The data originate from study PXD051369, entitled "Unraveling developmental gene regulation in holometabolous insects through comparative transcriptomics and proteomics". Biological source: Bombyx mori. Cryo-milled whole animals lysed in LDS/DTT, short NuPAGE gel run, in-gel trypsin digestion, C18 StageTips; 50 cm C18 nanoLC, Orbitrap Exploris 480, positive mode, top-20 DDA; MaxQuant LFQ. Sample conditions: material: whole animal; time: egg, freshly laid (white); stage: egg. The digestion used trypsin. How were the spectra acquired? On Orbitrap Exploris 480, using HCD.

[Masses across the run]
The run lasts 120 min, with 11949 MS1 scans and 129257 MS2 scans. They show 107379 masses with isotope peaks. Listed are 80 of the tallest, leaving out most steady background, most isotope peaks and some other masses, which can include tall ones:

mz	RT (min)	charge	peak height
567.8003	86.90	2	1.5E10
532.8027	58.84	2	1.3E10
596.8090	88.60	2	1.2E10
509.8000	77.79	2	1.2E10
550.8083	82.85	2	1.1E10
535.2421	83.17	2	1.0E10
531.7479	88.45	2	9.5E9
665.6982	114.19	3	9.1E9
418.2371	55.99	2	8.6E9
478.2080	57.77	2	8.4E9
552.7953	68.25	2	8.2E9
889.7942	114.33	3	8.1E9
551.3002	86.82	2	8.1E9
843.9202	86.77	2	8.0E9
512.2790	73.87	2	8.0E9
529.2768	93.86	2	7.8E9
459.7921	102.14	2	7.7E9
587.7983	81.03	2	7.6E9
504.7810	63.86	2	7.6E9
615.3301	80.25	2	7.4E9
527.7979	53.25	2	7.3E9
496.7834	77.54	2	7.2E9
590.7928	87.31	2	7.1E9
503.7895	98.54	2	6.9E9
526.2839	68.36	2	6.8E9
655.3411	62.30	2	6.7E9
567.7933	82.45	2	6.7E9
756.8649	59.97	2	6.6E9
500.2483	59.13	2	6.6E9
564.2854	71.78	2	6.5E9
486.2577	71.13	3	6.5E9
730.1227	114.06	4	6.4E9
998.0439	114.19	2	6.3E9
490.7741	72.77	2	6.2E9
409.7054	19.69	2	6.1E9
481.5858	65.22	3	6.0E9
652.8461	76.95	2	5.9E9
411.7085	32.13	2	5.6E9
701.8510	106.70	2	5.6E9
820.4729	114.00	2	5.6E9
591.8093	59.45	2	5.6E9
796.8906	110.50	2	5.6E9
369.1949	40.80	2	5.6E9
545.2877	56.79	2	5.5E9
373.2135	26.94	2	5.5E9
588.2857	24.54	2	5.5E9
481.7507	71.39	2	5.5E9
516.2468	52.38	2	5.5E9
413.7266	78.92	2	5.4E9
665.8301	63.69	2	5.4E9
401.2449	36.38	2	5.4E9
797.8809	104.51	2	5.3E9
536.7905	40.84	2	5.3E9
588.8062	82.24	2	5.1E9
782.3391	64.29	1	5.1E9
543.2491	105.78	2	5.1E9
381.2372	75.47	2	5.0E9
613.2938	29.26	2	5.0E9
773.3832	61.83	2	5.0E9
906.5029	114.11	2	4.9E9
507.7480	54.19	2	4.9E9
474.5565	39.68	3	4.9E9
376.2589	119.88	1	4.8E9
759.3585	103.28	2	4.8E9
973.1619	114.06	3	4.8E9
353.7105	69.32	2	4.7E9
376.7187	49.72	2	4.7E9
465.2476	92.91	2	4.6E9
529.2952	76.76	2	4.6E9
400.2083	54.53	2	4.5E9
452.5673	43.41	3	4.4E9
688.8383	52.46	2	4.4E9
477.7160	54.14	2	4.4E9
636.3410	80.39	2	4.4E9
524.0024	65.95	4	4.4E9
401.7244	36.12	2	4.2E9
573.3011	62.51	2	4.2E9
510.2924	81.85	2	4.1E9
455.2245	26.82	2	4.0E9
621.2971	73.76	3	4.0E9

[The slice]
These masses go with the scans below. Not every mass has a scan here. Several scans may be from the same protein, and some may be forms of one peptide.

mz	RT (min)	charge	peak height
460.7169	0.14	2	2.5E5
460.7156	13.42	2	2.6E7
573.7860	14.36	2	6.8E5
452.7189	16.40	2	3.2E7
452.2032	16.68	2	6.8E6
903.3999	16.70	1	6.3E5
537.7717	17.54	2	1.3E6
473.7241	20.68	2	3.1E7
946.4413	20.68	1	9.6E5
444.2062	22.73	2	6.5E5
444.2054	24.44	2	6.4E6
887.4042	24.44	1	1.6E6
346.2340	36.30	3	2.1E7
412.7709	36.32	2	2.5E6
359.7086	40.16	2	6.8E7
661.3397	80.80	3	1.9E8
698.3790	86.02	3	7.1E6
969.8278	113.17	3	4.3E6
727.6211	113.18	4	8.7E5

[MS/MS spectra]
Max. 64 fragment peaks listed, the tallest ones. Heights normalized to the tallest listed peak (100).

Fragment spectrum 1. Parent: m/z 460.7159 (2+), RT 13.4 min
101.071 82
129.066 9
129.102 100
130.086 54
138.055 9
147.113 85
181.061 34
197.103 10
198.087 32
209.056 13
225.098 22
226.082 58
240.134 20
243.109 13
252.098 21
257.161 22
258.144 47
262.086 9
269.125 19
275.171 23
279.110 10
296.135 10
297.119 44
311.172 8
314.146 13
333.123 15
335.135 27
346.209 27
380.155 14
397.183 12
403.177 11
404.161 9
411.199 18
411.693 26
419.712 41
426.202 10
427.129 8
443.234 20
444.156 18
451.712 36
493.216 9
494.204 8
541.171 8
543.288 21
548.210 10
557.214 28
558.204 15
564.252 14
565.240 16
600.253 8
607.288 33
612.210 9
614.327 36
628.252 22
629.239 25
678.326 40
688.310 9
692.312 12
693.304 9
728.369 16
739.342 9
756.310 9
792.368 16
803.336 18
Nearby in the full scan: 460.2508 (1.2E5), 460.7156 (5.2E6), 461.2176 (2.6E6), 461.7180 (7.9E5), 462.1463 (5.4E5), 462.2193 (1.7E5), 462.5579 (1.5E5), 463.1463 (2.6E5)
Fragment ions: 147.113 [y1 +K]; 275.171 [y2 +Q]; 346.209 [y3 +A]; 607.288 [y5 +M[+15.9949]N]; 678.326 [y6 +A]; 792.368 [y7 +N]; 243.109 [b2 +QN]; 314.146 [b3 +A]; 129.102 [y1-H2O]; 130.086 [y1-NH3]; 257.161 [y2-H2O]; 258.144 [y2-NH3]; 543.288 [y5-CH4SO]; 614.327 [y6-CH4SO]; 728.369 [y7-CH4SO]; 225.098 [b2-H2O]; 226.082 [b2-NH3]; 296.135 [b3-H2O]; 297.119 [b3-NH3]; 397.183 [b4-CH4SO]; 444.156 [b4-NH3]; 557.214 [b5-H2O]; 558.204 [b5-NH3]; 628.252 [b6-H2O]; 629.239 [b6-NH3]; 756.310 [b7-H2O]; 101.071 [a1]; 451.712 [p-H2O^2]; 262.086 [internal M[+15.9949]N]; 333.123 [internal NAM[+15.9949]]; 404.161 [internal AM[+15.9949]NA]
Putative IDs:
  QNAM[+15.9949]NAQK, 0.99
From: Vitellogenin (VG, Q27309)

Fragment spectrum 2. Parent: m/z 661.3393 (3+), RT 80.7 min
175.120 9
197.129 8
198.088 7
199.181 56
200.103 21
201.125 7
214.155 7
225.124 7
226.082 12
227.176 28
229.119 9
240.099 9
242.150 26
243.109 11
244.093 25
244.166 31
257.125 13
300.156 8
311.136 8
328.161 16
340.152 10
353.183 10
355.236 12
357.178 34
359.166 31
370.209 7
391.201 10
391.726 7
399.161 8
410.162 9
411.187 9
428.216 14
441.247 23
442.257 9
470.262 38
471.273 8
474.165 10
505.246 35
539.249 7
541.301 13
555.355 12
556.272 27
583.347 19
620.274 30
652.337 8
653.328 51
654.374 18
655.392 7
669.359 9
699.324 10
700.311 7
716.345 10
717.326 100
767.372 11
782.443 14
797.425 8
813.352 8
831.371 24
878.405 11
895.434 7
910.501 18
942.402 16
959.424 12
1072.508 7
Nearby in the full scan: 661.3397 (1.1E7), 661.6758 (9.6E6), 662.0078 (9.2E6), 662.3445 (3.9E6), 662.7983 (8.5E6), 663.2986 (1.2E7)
Fragment ions: 244.166 [y2 +PK]; 391.201 [y3 +M[+15.9949]]; 505.246 [y4 +N]; 620.274 [y5 +N[+0.9840]]; 717.326 [y6 +P]; 359.166 [y6^2]; 831.371 [y7 +N]; 959.424 [y8 +Q]; 1072.508 [y9 +L]; 227.176 [b2 +IL]; 355.236 [b3 +Q]; 470.262 [b4 +D]; 583.347 [b5 +I]; 782.443 [b7 +AQ]; 910.501 [b8 +Q]; 441.247 [y4-CH4SO]; 556.272 [y5-CH4SO]; 653.328 [y6-CH4SO]; 767.372 [y7-CH4SO]; 895.434 [y8-CH4SO]; 942.402 [y8-NH3]; 199.181 [a2]; 555.355 [a5]; 200.103 [internal AQ]; 201.125 [internal DI-CO]; 214.155 [internal LQ-CO]; 229.119 [internal DI]; 242.150 [internal LQ]; 243.109 [internal QN]; 244.093 [internal QD]; 257.125 [internal QQ]; 300.156 [internal DIA]; 328.161 [internal AQQ]; 357.178 [internal LQD]; 370.209 [internal QQL]; 428.216 [internal QDIA]; 474.165 [internal PN[+0.9840]NM[+15.9949]]
Putative IDs:
  ILQDIAQQLQNPN[+0.9840]NM[+15.9949]PK, 0.85
  ILQDIAQQLQNPNN[+0.9840]M[+15.9949]PK, 0.15
Positional isomers that this scan does not fully resolve.
From: Vitellogenin (VG, Q27309)

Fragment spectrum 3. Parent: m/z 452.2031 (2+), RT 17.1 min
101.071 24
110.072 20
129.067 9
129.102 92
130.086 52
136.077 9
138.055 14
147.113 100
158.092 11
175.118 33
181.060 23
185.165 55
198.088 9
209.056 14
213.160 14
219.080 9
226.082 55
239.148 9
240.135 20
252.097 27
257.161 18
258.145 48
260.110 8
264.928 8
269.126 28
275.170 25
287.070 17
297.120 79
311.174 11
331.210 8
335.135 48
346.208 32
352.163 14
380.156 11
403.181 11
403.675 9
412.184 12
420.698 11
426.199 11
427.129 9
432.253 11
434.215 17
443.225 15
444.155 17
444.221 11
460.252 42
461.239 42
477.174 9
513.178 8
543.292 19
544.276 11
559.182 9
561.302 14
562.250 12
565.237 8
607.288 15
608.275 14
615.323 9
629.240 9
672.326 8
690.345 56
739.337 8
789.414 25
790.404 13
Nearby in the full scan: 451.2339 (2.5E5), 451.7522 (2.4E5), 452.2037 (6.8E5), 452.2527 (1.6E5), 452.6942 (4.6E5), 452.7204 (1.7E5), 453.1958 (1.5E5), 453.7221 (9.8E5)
Against scan 1, this peptide measures about 17.03 Da lighter. The peaks in common include that scan's y1, y2, y3 and y5. Shifted by that mass: scan 1's b2 to 226.082, b3 to 297.120.
Fragment ions: 147.113 [y1 +K]; 275.170 [y2 +Q]; 346.208 [y3 +A]; 460.252 [y4 +N]; 607.288 [y5 +M[+15.9949]]; 226.082 [b2 +[-17.0265]-QN]; 297.120 [b3 +A]; 444.155 [b4 +M[+15.9949]]; 629.240 [b6 +NA]; 129.102 [y1-H2O]; 130.086 [y1-NH3]; 257.161 [y2-H2O]; 258.145 [y2-NH3]; 443.225 [y4-NH3]; 543.292 [y5-CH4SO]; 209.056 [b2-NH3]; 380.156 [b4-CH4SO]; 427.129 [b4-NH3]; 565.237 [b6-CH4SO]; 198.088 [a2]; 269.126 [a3]; 101.071 [immonium Q]
Putative IDs:
  [-17.0265]-QNAM[+15.9949]NAQK, 0.99
From: Vitellogenin (VG, Q27309)

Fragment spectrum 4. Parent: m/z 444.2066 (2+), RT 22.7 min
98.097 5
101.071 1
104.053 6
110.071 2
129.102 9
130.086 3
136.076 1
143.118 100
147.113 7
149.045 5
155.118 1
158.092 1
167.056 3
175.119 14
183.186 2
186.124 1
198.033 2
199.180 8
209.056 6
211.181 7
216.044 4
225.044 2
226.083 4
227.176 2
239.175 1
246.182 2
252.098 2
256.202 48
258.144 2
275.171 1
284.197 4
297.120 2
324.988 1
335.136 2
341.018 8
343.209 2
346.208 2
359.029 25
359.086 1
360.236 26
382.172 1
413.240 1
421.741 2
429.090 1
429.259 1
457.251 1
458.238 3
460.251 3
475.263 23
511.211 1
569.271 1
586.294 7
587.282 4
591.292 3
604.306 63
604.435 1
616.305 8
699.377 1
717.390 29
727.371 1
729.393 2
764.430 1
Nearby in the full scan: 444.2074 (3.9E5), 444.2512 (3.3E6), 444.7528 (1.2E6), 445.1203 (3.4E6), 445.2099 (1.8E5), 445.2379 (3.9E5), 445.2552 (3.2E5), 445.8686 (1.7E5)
Against scan 3, this peptide measures about 15.99 Da lighter. Shared peaks include that scan's b2, b3, y1, y2, y3 and y4. Shifted by that mass: that scan's y5 to 591.292.
Fragment ions: 147.113 [y1 +K]; 275.171 [y2 +Q]; 346.208 [y3 +A]; 460.251 [y4 +N]; 591.292 [y5 +M]; 226.083 [b2 +[-17.0265]-QN]; 297.120 [b3 +A]; 129.102 [y1-H2O]; 130.086 [y1-NH3]; 258.144 [y2-NH3]; 209.056 [b2-NH3]; 101.071 [immonium Q]; 104.053 [immonium M]
Putative IDs:
  [-17.0265]-QNAMNAQK, 0.90
From: Vitellogenin (VG, Q27309)

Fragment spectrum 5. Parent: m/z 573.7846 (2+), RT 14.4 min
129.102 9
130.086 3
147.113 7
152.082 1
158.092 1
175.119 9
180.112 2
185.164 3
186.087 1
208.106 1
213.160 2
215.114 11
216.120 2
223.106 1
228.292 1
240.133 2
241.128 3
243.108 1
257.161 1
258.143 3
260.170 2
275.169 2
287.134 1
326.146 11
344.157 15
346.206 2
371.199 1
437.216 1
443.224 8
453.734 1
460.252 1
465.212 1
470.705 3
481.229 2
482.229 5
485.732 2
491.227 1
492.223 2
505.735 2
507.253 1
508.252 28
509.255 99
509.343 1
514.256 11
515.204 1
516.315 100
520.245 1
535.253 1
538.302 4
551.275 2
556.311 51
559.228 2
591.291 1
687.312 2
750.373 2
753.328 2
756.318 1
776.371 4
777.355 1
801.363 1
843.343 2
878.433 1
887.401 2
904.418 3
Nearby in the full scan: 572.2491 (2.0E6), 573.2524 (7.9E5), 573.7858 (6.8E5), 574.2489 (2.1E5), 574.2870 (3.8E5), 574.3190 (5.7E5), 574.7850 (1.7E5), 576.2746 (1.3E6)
Fragment ions: 147.113 [y1 +K]; 275.169 [y2 +Q]; 346.206 [y3 +A]; 460.252 [y4 +N]; 591.291 [y5 +M]; 776.371 [y7 +NA]; 904.418 [y8 +Q]; 371.199 [b2 +K[+114.0317]Q]; 687.312 [b5 +NAM]; 344.157 [b5^2]; 801.363 [b6 +N]; 129.102 [y1-H2O]; 130.086 [y1-NH3]; 257.161 [y2-H2O]; 258.143 [y2-NH3]; 443.224 [y4-NH3]; 887.401 [y8-NH3]; 492.223 [b8-NH3^2]
Putative IDs:
  K[+114.0317]QNAMNAQK, 0.40
  something unlisted, 0.60
From: Vitellogenin (VG, Q27309), if the peptide is right

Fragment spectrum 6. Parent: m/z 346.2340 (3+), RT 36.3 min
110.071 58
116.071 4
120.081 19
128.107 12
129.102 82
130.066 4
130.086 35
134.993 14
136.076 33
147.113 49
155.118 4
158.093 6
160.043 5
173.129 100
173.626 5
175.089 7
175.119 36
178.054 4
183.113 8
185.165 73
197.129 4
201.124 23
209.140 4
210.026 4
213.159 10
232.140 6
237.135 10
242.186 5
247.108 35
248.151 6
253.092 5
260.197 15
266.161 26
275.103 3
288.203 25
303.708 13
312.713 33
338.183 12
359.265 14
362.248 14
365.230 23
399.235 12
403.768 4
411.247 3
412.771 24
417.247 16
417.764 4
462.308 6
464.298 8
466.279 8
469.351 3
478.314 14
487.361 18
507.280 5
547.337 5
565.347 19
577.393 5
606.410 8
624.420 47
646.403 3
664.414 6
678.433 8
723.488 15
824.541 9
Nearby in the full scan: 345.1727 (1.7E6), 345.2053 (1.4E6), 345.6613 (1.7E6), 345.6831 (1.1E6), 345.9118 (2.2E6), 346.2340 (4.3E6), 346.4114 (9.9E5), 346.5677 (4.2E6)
Fragment ions: 147.113 [y1 +K]; 260.197 [y2 +L]; 359.265 [y3 +V]; 487.361 [y4 +K]; 624.420 [y5 +H]; 312.713 [y5^2]; 723.488 [y6 +V]; 362.248 [y6^2]; 824.541 [y7 +T]; 412.771 [y7^2]; 462.308 [y8^2 +V]; 213.159 [b2 +LV]; 678.433 [b6]; 129.102 [y1-H2O]; 130.086 [y1-NH3]; 242.186 [y2-H2O]; 469.351 [y4-H2O]; 403.768 [y7-H2O^2]; 185.165 [a2]; 338.183 [internal TVH]; 365.230 [internal VHK]; 464.298 [internal VHKV]; 466.279 [internal TVHK]; 478.314 [internal HKVL]; 110.071 [immonium H]
Putative IDs:
  LVTVHKVLK, 0.99
From: Vitellogenin (VG, Q27309)

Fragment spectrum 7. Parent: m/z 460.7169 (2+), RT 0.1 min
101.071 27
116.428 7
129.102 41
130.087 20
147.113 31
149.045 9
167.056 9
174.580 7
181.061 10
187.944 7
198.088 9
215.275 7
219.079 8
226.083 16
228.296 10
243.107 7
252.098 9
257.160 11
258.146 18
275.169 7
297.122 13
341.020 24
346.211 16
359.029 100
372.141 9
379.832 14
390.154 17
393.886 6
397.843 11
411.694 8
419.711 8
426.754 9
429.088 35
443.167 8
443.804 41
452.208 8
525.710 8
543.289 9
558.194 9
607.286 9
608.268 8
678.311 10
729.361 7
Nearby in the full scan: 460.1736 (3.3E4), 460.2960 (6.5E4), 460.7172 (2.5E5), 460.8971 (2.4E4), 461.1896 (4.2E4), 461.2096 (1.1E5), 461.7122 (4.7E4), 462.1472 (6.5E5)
Same precursor as scan 1, but 13 min earlier. Shared peaks include that scan's b2, y1, y2, y3, y5 and y6.
Fragment ions: 147.113 [y1 +K]; 275.169 [y2 +Q]; 346.211 [y3 +A]; 607.286 [y5 +M[+15.9949]N]; 678.311 [y6 +A]; 243.107 [b2 +QN]; 129.102 [y1-H2O]; 130.087 [y1-NH3]; 257.160 [y2-H2O]; 258.146 [y2-NH3]; 543.289 [y5-CH4SO]; 226.083 [b2-NH3]; 297.122 [b3-NH3]; 443.167 [b4-H2O]; 558.194 [b5-NH3]; 101.071 [a1]; 452.208 [p-NH3^2]
Putative IDs:
  QNAM[+15.9949]NAQK, 0.99
From: Vitellogenin (VG, Q27309)

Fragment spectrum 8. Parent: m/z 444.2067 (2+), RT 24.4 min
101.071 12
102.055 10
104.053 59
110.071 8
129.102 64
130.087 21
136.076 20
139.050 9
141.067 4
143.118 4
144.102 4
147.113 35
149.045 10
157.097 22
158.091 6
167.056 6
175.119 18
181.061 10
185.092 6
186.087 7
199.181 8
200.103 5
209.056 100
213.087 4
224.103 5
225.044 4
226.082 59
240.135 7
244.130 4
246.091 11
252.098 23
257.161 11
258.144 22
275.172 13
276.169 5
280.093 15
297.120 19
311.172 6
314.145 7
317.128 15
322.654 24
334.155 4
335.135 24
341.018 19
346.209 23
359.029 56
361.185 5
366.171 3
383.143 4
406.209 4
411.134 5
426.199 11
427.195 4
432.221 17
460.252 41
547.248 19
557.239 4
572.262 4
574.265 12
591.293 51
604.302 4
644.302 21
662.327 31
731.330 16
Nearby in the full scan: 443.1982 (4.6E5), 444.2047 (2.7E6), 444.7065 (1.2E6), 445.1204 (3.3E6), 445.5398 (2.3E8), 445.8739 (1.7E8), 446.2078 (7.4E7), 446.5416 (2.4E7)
The same precursor as scan 4, but 2 min later. Recurring here: scan 4's b2, b3, y1, y2, y3, y4 and y5.
Fragment ions: 147.113 [y1 +K]; 275.172 [y2 +Q]; 346.209 [y3 +A]; 460.252 [y4 +N]; 591.293 [y5 +M]; 662.327 [y6 +A]; 226.082 [b2 +[-17.0265]-QN]; 297.120 [b3 +A]; 129.102 [y1-H2O]; 130.087 [y1-NH3]; 257.161 [y2-H2O]; 258.144 [y2-NH3]; 574.265 [y5-NH3]; 209.056 [b2-NH3]; 280.093 [b3-NH3]; 411.134 [b4-NH3]; 158.091 [internal NA-CO]; 186.087 [internal NA]; 200.103 [internal AQ]; 246.091 [internal MN]; 314.145 [internal NAQ]; 317.128 [internal NAM]; 101.071 [immonium Q]; 104.053 [immonium M]
Putative IDs:
  [-17.0265]-QNAMNAQK, 0.99
From: Vitellogenin (VG, Q27309)

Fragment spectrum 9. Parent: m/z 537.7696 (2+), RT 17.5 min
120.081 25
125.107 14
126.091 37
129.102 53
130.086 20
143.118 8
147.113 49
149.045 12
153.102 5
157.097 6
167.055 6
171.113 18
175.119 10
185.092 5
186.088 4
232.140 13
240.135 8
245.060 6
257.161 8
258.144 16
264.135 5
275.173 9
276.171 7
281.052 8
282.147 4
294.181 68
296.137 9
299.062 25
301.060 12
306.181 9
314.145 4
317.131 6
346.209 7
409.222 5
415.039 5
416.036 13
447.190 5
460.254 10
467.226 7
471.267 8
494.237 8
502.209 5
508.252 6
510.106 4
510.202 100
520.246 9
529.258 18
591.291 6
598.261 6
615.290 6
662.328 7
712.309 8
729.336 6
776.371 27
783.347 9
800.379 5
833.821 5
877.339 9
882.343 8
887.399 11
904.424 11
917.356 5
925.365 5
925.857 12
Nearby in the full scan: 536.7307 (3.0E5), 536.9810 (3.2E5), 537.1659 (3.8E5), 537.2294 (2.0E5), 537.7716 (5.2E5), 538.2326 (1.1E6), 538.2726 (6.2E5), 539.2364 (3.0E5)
Compared with scan 7, this peptide measures about 154.11 Da heavier. The peaks in common include that scan's y1, y2 and y3.
Fragment ions: 147.113 [y1 +K]; 275.173 [y2 +Q]; 346.209 [y3 +A]; 460.254 [y4 +N]; 591.291 [y5 +M]; 662.328 [y6 +A]; 776.371 [y7 +N]; 904.424 [y8 +Q]; 171.113 [b1 +[+42.0106]-K]; 615.290 [b5]; 729.336 [b6 +N]; 800.379 [b7 +A]; 129.102 [y1-H2O]; 130.086 [y1-NH3]; 257.161 [y2-H2O]; 258.144 [y2-NH3]; 887.399 [y8-NH3]; 282.147 [b2-NH3]; 467.226 [b4-NH3]; 598.261 [b5-NH3]; 712.309 [b6-NH3]; 783.347 [b7-NH3]; 143.118 [a1]; 529.258 [p-NH3^2]; 314.145 [internal QNA]; 317.131 [internal NAM]
Putative IDs:
  [+42.0106]-KQNAMNAQK, 0.90
From: Vitellogenin (VG, Q27309)

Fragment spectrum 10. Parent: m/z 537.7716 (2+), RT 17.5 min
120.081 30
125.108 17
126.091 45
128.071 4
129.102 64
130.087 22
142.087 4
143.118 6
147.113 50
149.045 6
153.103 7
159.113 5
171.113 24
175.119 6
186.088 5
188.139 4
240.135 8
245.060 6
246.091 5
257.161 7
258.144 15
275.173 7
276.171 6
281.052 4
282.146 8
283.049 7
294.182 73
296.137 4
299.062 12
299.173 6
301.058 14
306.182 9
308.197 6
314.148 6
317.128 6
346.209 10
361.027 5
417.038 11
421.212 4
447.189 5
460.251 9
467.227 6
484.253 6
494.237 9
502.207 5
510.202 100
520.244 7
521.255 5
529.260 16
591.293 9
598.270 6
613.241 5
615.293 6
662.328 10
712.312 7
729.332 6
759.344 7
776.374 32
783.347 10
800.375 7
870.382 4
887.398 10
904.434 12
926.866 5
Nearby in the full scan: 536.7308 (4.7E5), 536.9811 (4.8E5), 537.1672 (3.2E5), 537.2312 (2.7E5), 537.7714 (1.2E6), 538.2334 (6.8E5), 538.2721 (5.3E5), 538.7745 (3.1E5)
Same precursor as scan 9 and at about the same time. Recurring here: that scan's y1, y2, y3, y4, y5, y6, y7 and y8.
Fragment ions: 147.113 [y1 +K]; 275.173 [y2 +Q]; 346.209 [y3 +A]; 460.251 [y4 +N]; 591.293 [y5 +M]; 662.328 [y6 +A]; 776.374 [y7 +N]; 904.434 [y8 +Q]; 171.113 [b1 +[+42.0106]-K]; 299.173 [b2 +Q]; 484.253 [b4 +NA]; 615.293 [b5 +M]; 729.332 [b6 +N]; 800.375 [b7 +A]; 129.102 [y1-H2O]; 130.087 [y1-NH3]; 257.161 [y2-H2O]; 258.144 [y2-NH3]; 759.344 [y7-NH3]; 887.398 [y8-NH3]; 282.146 [b2-NH3]; 467.227 [b4-NH3]; 598.270 [b5-NH3]; 712.312 [b6-NH3]; 783.347 [b7-NH3]; 143.118 [a1]; 529.260 [p-NH3^2]; 314.148 [internal QNA]; 317.128 [internal NAM]
Putative IDs:
  [+42.0106]-KQNAMNAQK, 0.90
From: Vitellogenin (VG, Q27309)

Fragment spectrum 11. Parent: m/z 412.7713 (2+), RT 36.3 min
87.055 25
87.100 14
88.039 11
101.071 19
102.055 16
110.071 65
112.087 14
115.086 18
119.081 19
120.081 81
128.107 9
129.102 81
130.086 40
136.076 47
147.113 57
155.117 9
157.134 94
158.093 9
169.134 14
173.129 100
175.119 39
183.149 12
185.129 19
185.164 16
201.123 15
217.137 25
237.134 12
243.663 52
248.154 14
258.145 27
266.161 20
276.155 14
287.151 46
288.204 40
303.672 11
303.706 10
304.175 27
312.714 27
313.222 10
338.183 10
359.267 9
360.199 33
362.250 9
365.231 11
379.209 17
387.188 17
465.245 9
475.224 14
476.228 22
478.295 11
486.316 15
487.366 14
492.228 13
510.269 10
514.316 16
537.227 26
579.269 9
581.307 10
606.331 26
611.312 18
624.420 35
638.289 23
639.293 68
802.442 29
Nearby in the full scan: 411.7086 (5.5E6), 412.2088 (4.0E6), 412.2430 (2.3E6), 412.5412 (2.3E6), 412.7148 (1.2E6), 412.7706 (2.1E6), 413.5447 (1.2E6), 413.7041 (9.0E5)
Compared with scan 6, the neutral mass is about 212.15 Da lighter. The two peak together, so the shorter may have broken off the longer in the ion source. Recurring here: scan 6's y1, y3, y4, y5, y5^2 and y6^2.
Fragment ions: 147.113 [y1 +K]; 359.267 [y3 +VL]; 487.366 [y4 +K]; 624.420 [y5 +H]; 312.714 [y5^2]; 362.250 [y6^2 +V]; 201.123 [b2 +TV]; 338.183 [b3 +H]; 129.102 [y1-H2O]; 130.086 [y1-NH3]; 173.129 [a2]; 365.231 [internal VHK]; 110.071 [immonium H]
Putative IDs:
  TVHKVLK, 0.95
From: Vitellogenin (VG, Q27309)

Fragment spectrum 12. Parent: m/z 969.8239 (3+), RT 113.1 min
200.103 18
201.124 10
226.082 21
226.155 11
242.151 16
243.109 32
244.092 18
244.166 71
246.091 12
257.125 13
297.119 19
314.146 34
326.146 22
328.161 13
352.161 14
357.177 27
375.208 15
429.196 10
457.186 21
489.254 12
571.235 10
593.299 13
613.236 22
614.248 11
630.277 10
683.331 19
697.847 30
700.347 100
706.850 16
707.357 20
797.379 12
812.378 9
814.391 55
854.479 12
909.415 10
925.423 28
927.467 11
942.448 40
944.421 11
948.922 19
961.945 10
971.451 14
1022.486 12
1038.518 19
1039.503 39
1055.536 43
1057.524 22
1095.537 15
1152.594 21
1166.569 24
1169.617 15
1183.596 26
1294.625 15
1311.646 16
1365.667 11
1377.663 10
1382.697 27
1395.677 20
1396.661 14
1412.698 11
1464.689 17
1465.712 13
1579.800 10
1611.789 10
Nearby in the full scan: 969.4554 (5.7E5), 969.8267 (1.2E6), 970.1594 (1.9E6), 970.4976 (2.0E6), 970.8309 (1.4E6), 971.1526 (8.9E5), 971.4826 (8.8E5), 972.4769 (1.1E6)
Fragment ions: 244.166 [y2 +PK]; 375.208 [y3 +M]; 489.254 [y4 +N]; 700.347 [y6 +PN]; 814.391 [y7 +N]; 942.448 [y8 +Q]; 1055.536 [y9 +L]; 1183.596 [y10 +Q]; 1311.646 [y11 +Q]; 1382.697 [y12 +A]; 243.109 [b2 +QN]; 314.146 [b3 +A]; 630.277 [b6 +MNA]; 1169.617 [b10]; 1412.698 [b12 +QD]; 706.850 [b12^2]; 226.155 [y2-H2O]; 683.331 [y6-NH3]; 1166.569 [y10-NH3]; 1294.625 [y11-NH3]; 1365.667 [y12-NH3]; 797.379 [y14-NH3^2]; 226.082 [b2-NH3]; 297.119 [b3-NH3]; 613.236 [b6-NH3]; 925.423 [b8-H2O]; 1038.518 [b9-H2O]; 1039.503 [b9-NH3]; 1152.594 [b10-NH3]; 1395.677 [b12-NH3]; 697.847 [b12-H2O^2]; 1579.800 [b14-NH3]; 200.103 [internal AQ]; 242.151 [internal LQ]; 244.092 [internal QD]; 246.091 [internal MN]; 257.125 [internal QQ]; 326.146 [internal NPN]; 328.161 [internal AQQ]; 357.177 [internal LQD]; 457.186 [internal PNNM]; 707.357 [b12^2+i]
Putative IDs:
  QNAMNAQK[+57.0215]ILQDIAQQLQNPNNMPK, 0.60
  something unlisted, 0.40
From: Vitellogenin (VG, Q27309), if the peptide is right

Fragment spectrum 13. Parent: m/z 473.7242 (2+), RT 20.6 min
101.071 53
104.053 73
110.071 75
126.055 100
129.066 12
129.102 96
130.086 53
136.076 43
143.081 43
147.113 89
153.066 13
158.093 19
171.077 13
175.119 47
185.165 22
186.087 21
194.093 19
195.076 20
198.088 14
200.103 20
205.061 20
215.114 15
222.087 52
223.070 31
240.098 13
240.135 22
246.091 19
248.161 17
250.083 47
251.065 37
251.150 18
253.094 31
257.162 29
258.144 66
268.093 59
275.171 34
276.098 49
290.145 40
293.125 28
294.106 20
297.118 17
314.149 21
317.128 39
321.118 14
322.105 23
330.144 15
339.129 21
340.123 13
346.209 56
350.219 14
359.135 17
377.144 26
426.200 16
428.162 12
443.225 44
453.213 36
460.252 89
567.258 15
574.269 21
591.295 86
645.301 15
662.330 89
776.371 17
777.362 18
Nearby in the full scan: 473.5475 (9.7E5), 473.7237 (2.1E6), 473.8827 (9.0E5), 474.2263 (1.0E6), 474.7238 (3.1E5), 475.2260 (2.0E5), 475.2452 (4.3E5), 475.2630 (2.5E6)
Against scan 9, the neutral mass is about 128.09 Da lighter. Shared peaks include that scan's y1, y2, y3, y4, y5, y6 and y7.
Fragment ions: 147.113 [y1 +K]; 275.171 [y2 +Q]; 346.209 [y3 +A]; 460.252 [y4 +N]; 591.295 [y5 +M]; 662.330 [y6 +A]; 776.371 [y7 +N]; 171.077 [b1 +[+42.0106]-Q]; 129.102 [y1-H2O]; 130.086 [y1-NH3]; 257.162 [y2-H2O]; 258.144 [y2-NH3]; 443.225 [y4-NH3]; 574.269 [y5-NH3]; 645.301 [y6-NH3]; 268.093 [b2-NH3]; 339.129 [b3-NH3]; 143.081 [a1]; 314.149 [internal NAQ]; 317.128 [internal NAM]; 101.071 [immonium Q]; 104.053 [immonium M]
Putative IDs:
  [+42.0106]-QNAMNAQK, 0.85
  something unlisted, 0.15
From: Vitellogenin (VG, Q27309)

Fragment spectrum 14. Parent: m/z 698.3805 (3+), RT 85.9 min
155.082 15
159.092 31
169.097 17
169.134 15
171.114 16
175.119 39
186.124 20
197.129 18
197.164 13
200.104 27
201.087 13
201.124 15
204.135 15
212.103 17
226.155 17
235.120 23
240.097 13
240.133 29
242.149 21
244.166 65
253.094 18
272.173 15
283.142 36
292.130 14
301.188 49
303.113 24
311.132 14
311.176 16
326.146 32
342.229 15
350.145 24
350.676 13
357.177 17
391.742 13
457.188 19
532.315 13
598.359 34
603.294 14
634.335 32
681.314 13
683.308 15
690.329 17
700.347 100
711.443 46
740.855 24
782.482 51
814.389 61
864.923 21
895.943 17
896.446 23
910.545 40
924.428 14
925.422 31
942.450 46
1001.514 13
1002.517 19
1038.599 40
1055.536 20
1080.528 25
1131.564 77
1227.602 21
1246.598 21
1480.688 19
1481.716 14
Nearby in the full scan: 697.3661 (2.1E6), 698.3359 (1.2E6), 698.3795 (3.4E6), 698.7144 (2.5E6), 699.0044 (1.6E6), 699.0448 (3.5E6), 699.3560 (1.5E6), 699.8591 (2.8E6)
Fragment ions: 244.166 [y2 +PK]; 603.294 [y5 +NNM]; 700.347 [y6 +P]; 350.676 [y6^2]; 814.389 [y7 +N]; 942.450 [y8 +Q]; 1055.536 [y9 +L]; 598.359 [b5]; 711.443 [b6 +I]; 782.482 [b7 +A]; 391.742 [b7^2]; 910.545 [b8 +Q]; 1038.599 [b9 +Q]; 226.155 [y2-H2O]; 925.422 [y8-NH3]; 169.134 [b3-H2O^2]; 326.146 [internal NPN]; 357.177 [internal LQD]; 457.188 [internal PNNM]
Putative IDs:
  KILQDIAQQLQNPNNMPK, 0.99
From: Vitellogenin (VG, Q27309)

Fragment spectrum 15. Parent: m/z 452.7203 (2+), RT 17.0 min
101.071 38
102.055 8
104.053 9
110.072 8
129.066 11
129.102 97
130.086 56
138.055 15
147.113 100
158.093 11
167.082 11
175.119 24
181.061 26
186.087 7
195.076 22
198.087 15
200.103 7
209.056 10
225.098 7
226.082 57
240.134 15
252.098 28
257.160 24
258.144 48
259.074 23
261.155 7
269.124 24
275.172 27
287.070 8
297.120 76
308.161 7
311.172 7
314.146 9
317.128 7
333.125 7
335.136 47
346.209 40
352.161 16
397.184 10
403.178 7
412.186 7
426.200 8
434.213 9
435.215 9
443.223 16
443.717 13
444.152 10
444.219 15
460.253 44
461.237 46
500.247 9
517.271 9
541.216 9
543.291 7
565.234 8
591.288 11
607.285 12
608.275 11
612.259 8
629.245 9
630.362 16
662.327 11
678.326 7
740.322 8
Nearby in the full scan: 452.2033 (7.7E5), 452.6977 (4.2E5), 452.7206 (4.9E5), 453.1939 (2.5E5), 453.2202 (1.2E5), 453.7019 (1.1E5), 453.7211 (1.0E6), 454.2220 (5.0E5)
Compared with scan 1, this peptide measures about 15.99 Da lighter. Shared peaks include that scan's b3, y1, y2 and y3. Shifted by that mass: scan 1's y5 to 591.288, y6 to 662.327.
Fragment ions: 147.113 [y1 +K]; 275.172 [y2 +Q]; 346.209 [y3 +A]; 460.253 [y4 +N]; 591.288 [y5 +M]; 662.327 [y6 +A]; 314.146 [b3 +QNA]; 129.102 [y1-H2O]; 130.086 [y1-NH3]; 257.160 [y2-H2O]; 258.144 [y2-NH3]; 443.223 [y4-NH3]; 225.098 [b2-H2O]; 226.082 [b2-NH3]; 297.120 [b3-NH3]; 541.216 [b5-H2O]; 612.259 [b6-H2O]; 101.071 [a1]; 443.717 [p-H2O^2]; 158.093 [internal NA-CO]; 186.087 [internal NA]; 200.103 [internal AQ]; 317.128 [internal NAM]; 104.053 [immonium M]
Putative IDs:
  QNAMNAQK, 0.99
From: Vitellogenin (VG, Q27309)

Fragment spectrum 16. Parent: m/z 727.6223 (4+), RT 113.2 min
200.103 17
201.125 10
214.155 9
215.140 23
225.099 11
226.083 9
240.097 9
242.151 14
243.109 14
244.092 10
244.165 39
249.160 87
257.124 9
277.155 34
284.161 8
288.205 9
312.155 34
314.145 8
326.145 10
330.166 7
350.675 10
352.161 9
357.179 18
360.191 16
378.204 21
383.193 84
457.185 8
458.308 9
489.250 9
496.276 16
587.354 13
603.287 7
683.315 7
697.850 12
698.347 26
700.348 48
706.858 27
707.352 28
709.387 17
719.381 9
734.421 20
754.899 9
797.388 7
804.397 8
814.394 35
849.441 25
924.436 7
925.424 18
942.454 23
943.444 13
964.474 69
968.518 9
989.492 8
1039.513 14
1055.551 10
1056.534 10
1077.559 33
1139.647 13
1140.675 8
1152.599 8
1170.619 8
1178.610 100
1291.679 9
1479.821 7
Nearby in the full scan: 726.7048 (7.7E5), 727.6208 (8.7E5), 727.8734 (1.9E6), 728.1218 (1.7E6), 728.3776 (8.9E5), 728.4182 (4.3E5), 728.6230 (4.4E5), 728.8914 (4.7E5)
Relative to scan 14, the neutral mass is about 814.34 Da heavier. The peaks in common include scan 14's y2, y5, y6, y6^2, y7, y8 and y9.
Fragment ions: 244.165 [y2 +PK]; 489.250 [y4 +NM]; 603.287 [y5 +N]; 700.348 [y6 +P]; 350.675 [y6^2]; 814.394 [y7 +N]; 942.454 [y8 +Q]; 1055.551 [y9 +L]; 243.109 [b2 +QN]; 314.145 [b3 +A]; 943.444 [b8]; 1056.534 [b9 +I]; 706.858 [b12^2 +LQD]; 683.315 [y6-NH3]; 797.388 [y14-NH3^2]; 225.099 [b2-H2O]; 226.083 [b2-NH3]; 925.424 [b8-H2O]; 1039.513 [b9-NH3]; 1152.599 [b10-NH3]; 697.850 [b12-H2O^2]; 698.347 [b12-NH3^2]; 326.145 [internal NPN]; 357.179 [internal LQD]; 457.185 [internal PNNM]
Putative IDs:
  QNAMNAQK[+57.0215]ILQDIAQQLQNPNNMPK, 0.60
  QNAM[+57.0215]NAQKILQDIAQQLQNPNNMPK, 0.05
  something unlisted, 0.35
Positional isomers that this scan does not fully resolve.
From: Vitellogenin (VG, Q27309), if the peptide is right

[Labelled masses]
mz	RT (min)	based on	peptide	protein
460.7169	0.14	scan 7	QNAM[+15.9949]NAQK	VG
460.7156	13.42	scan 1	QNAM[+15.9949]NAQK	VG
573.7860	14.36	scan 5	K[+114.0317]QNAMNAQK (only a guess)	VG, if the peptide is right
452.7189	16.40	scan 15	QNAMNAQK	VG
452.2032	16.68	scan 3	[-17.0265]-QNAM[+15.9949]NAQK	VG
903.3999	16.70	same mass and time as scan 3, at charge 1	[-17.0265]-QNAM[+15.9949]NAQK	VG
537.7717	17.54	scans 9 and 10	[+42.0106]-KQNAMNAQK	VG
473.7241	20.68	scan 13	[+42.0106]-QNAMNAQK	VG
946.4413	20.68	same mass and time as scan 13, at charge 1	[+42.0106]-QNAMNAQK	VG
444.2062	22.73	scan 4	[-17.0265]-QNAMNAQK	VG
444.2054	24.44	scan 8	[-17.0265]-QNAMNAQK	VG
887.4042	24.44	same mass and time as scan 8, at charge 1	[-17.0265]-QNAMNAQK	VG
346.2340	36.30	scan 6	LVTVHKVLK	VG
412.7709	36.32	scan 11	TVHKVLK	VG
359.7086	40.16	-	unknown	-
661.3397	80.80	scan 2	ILQDIAQQLQNPN[+0.9840]NM[+15.9949]PK (site uncertain)	VG
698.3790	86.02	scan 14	KILQDIAQQLQNPNNMPK	VG
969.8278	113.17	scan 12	QNAMNAQK[+57.0215]ILQDIAQQLQNPNNMPK (uncertain)	VG, if the peptide is right
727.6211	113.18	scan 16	QNAMNAQK[+57.0215]ILQDIAQQLQNPNNMPK (uncertain)	VG, if the peptide is right

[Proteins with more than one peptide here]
- Scans 1, 2, 3, 4, 6, 7, 8, 9, 10, 11, 13, 14 and 15: 6 peptides of Vitellogenin (VG, Q27309). These scans cover residues 373-381 and 429-454 of its 1782 residues. Scans 5, 12 and 16 may belong here too.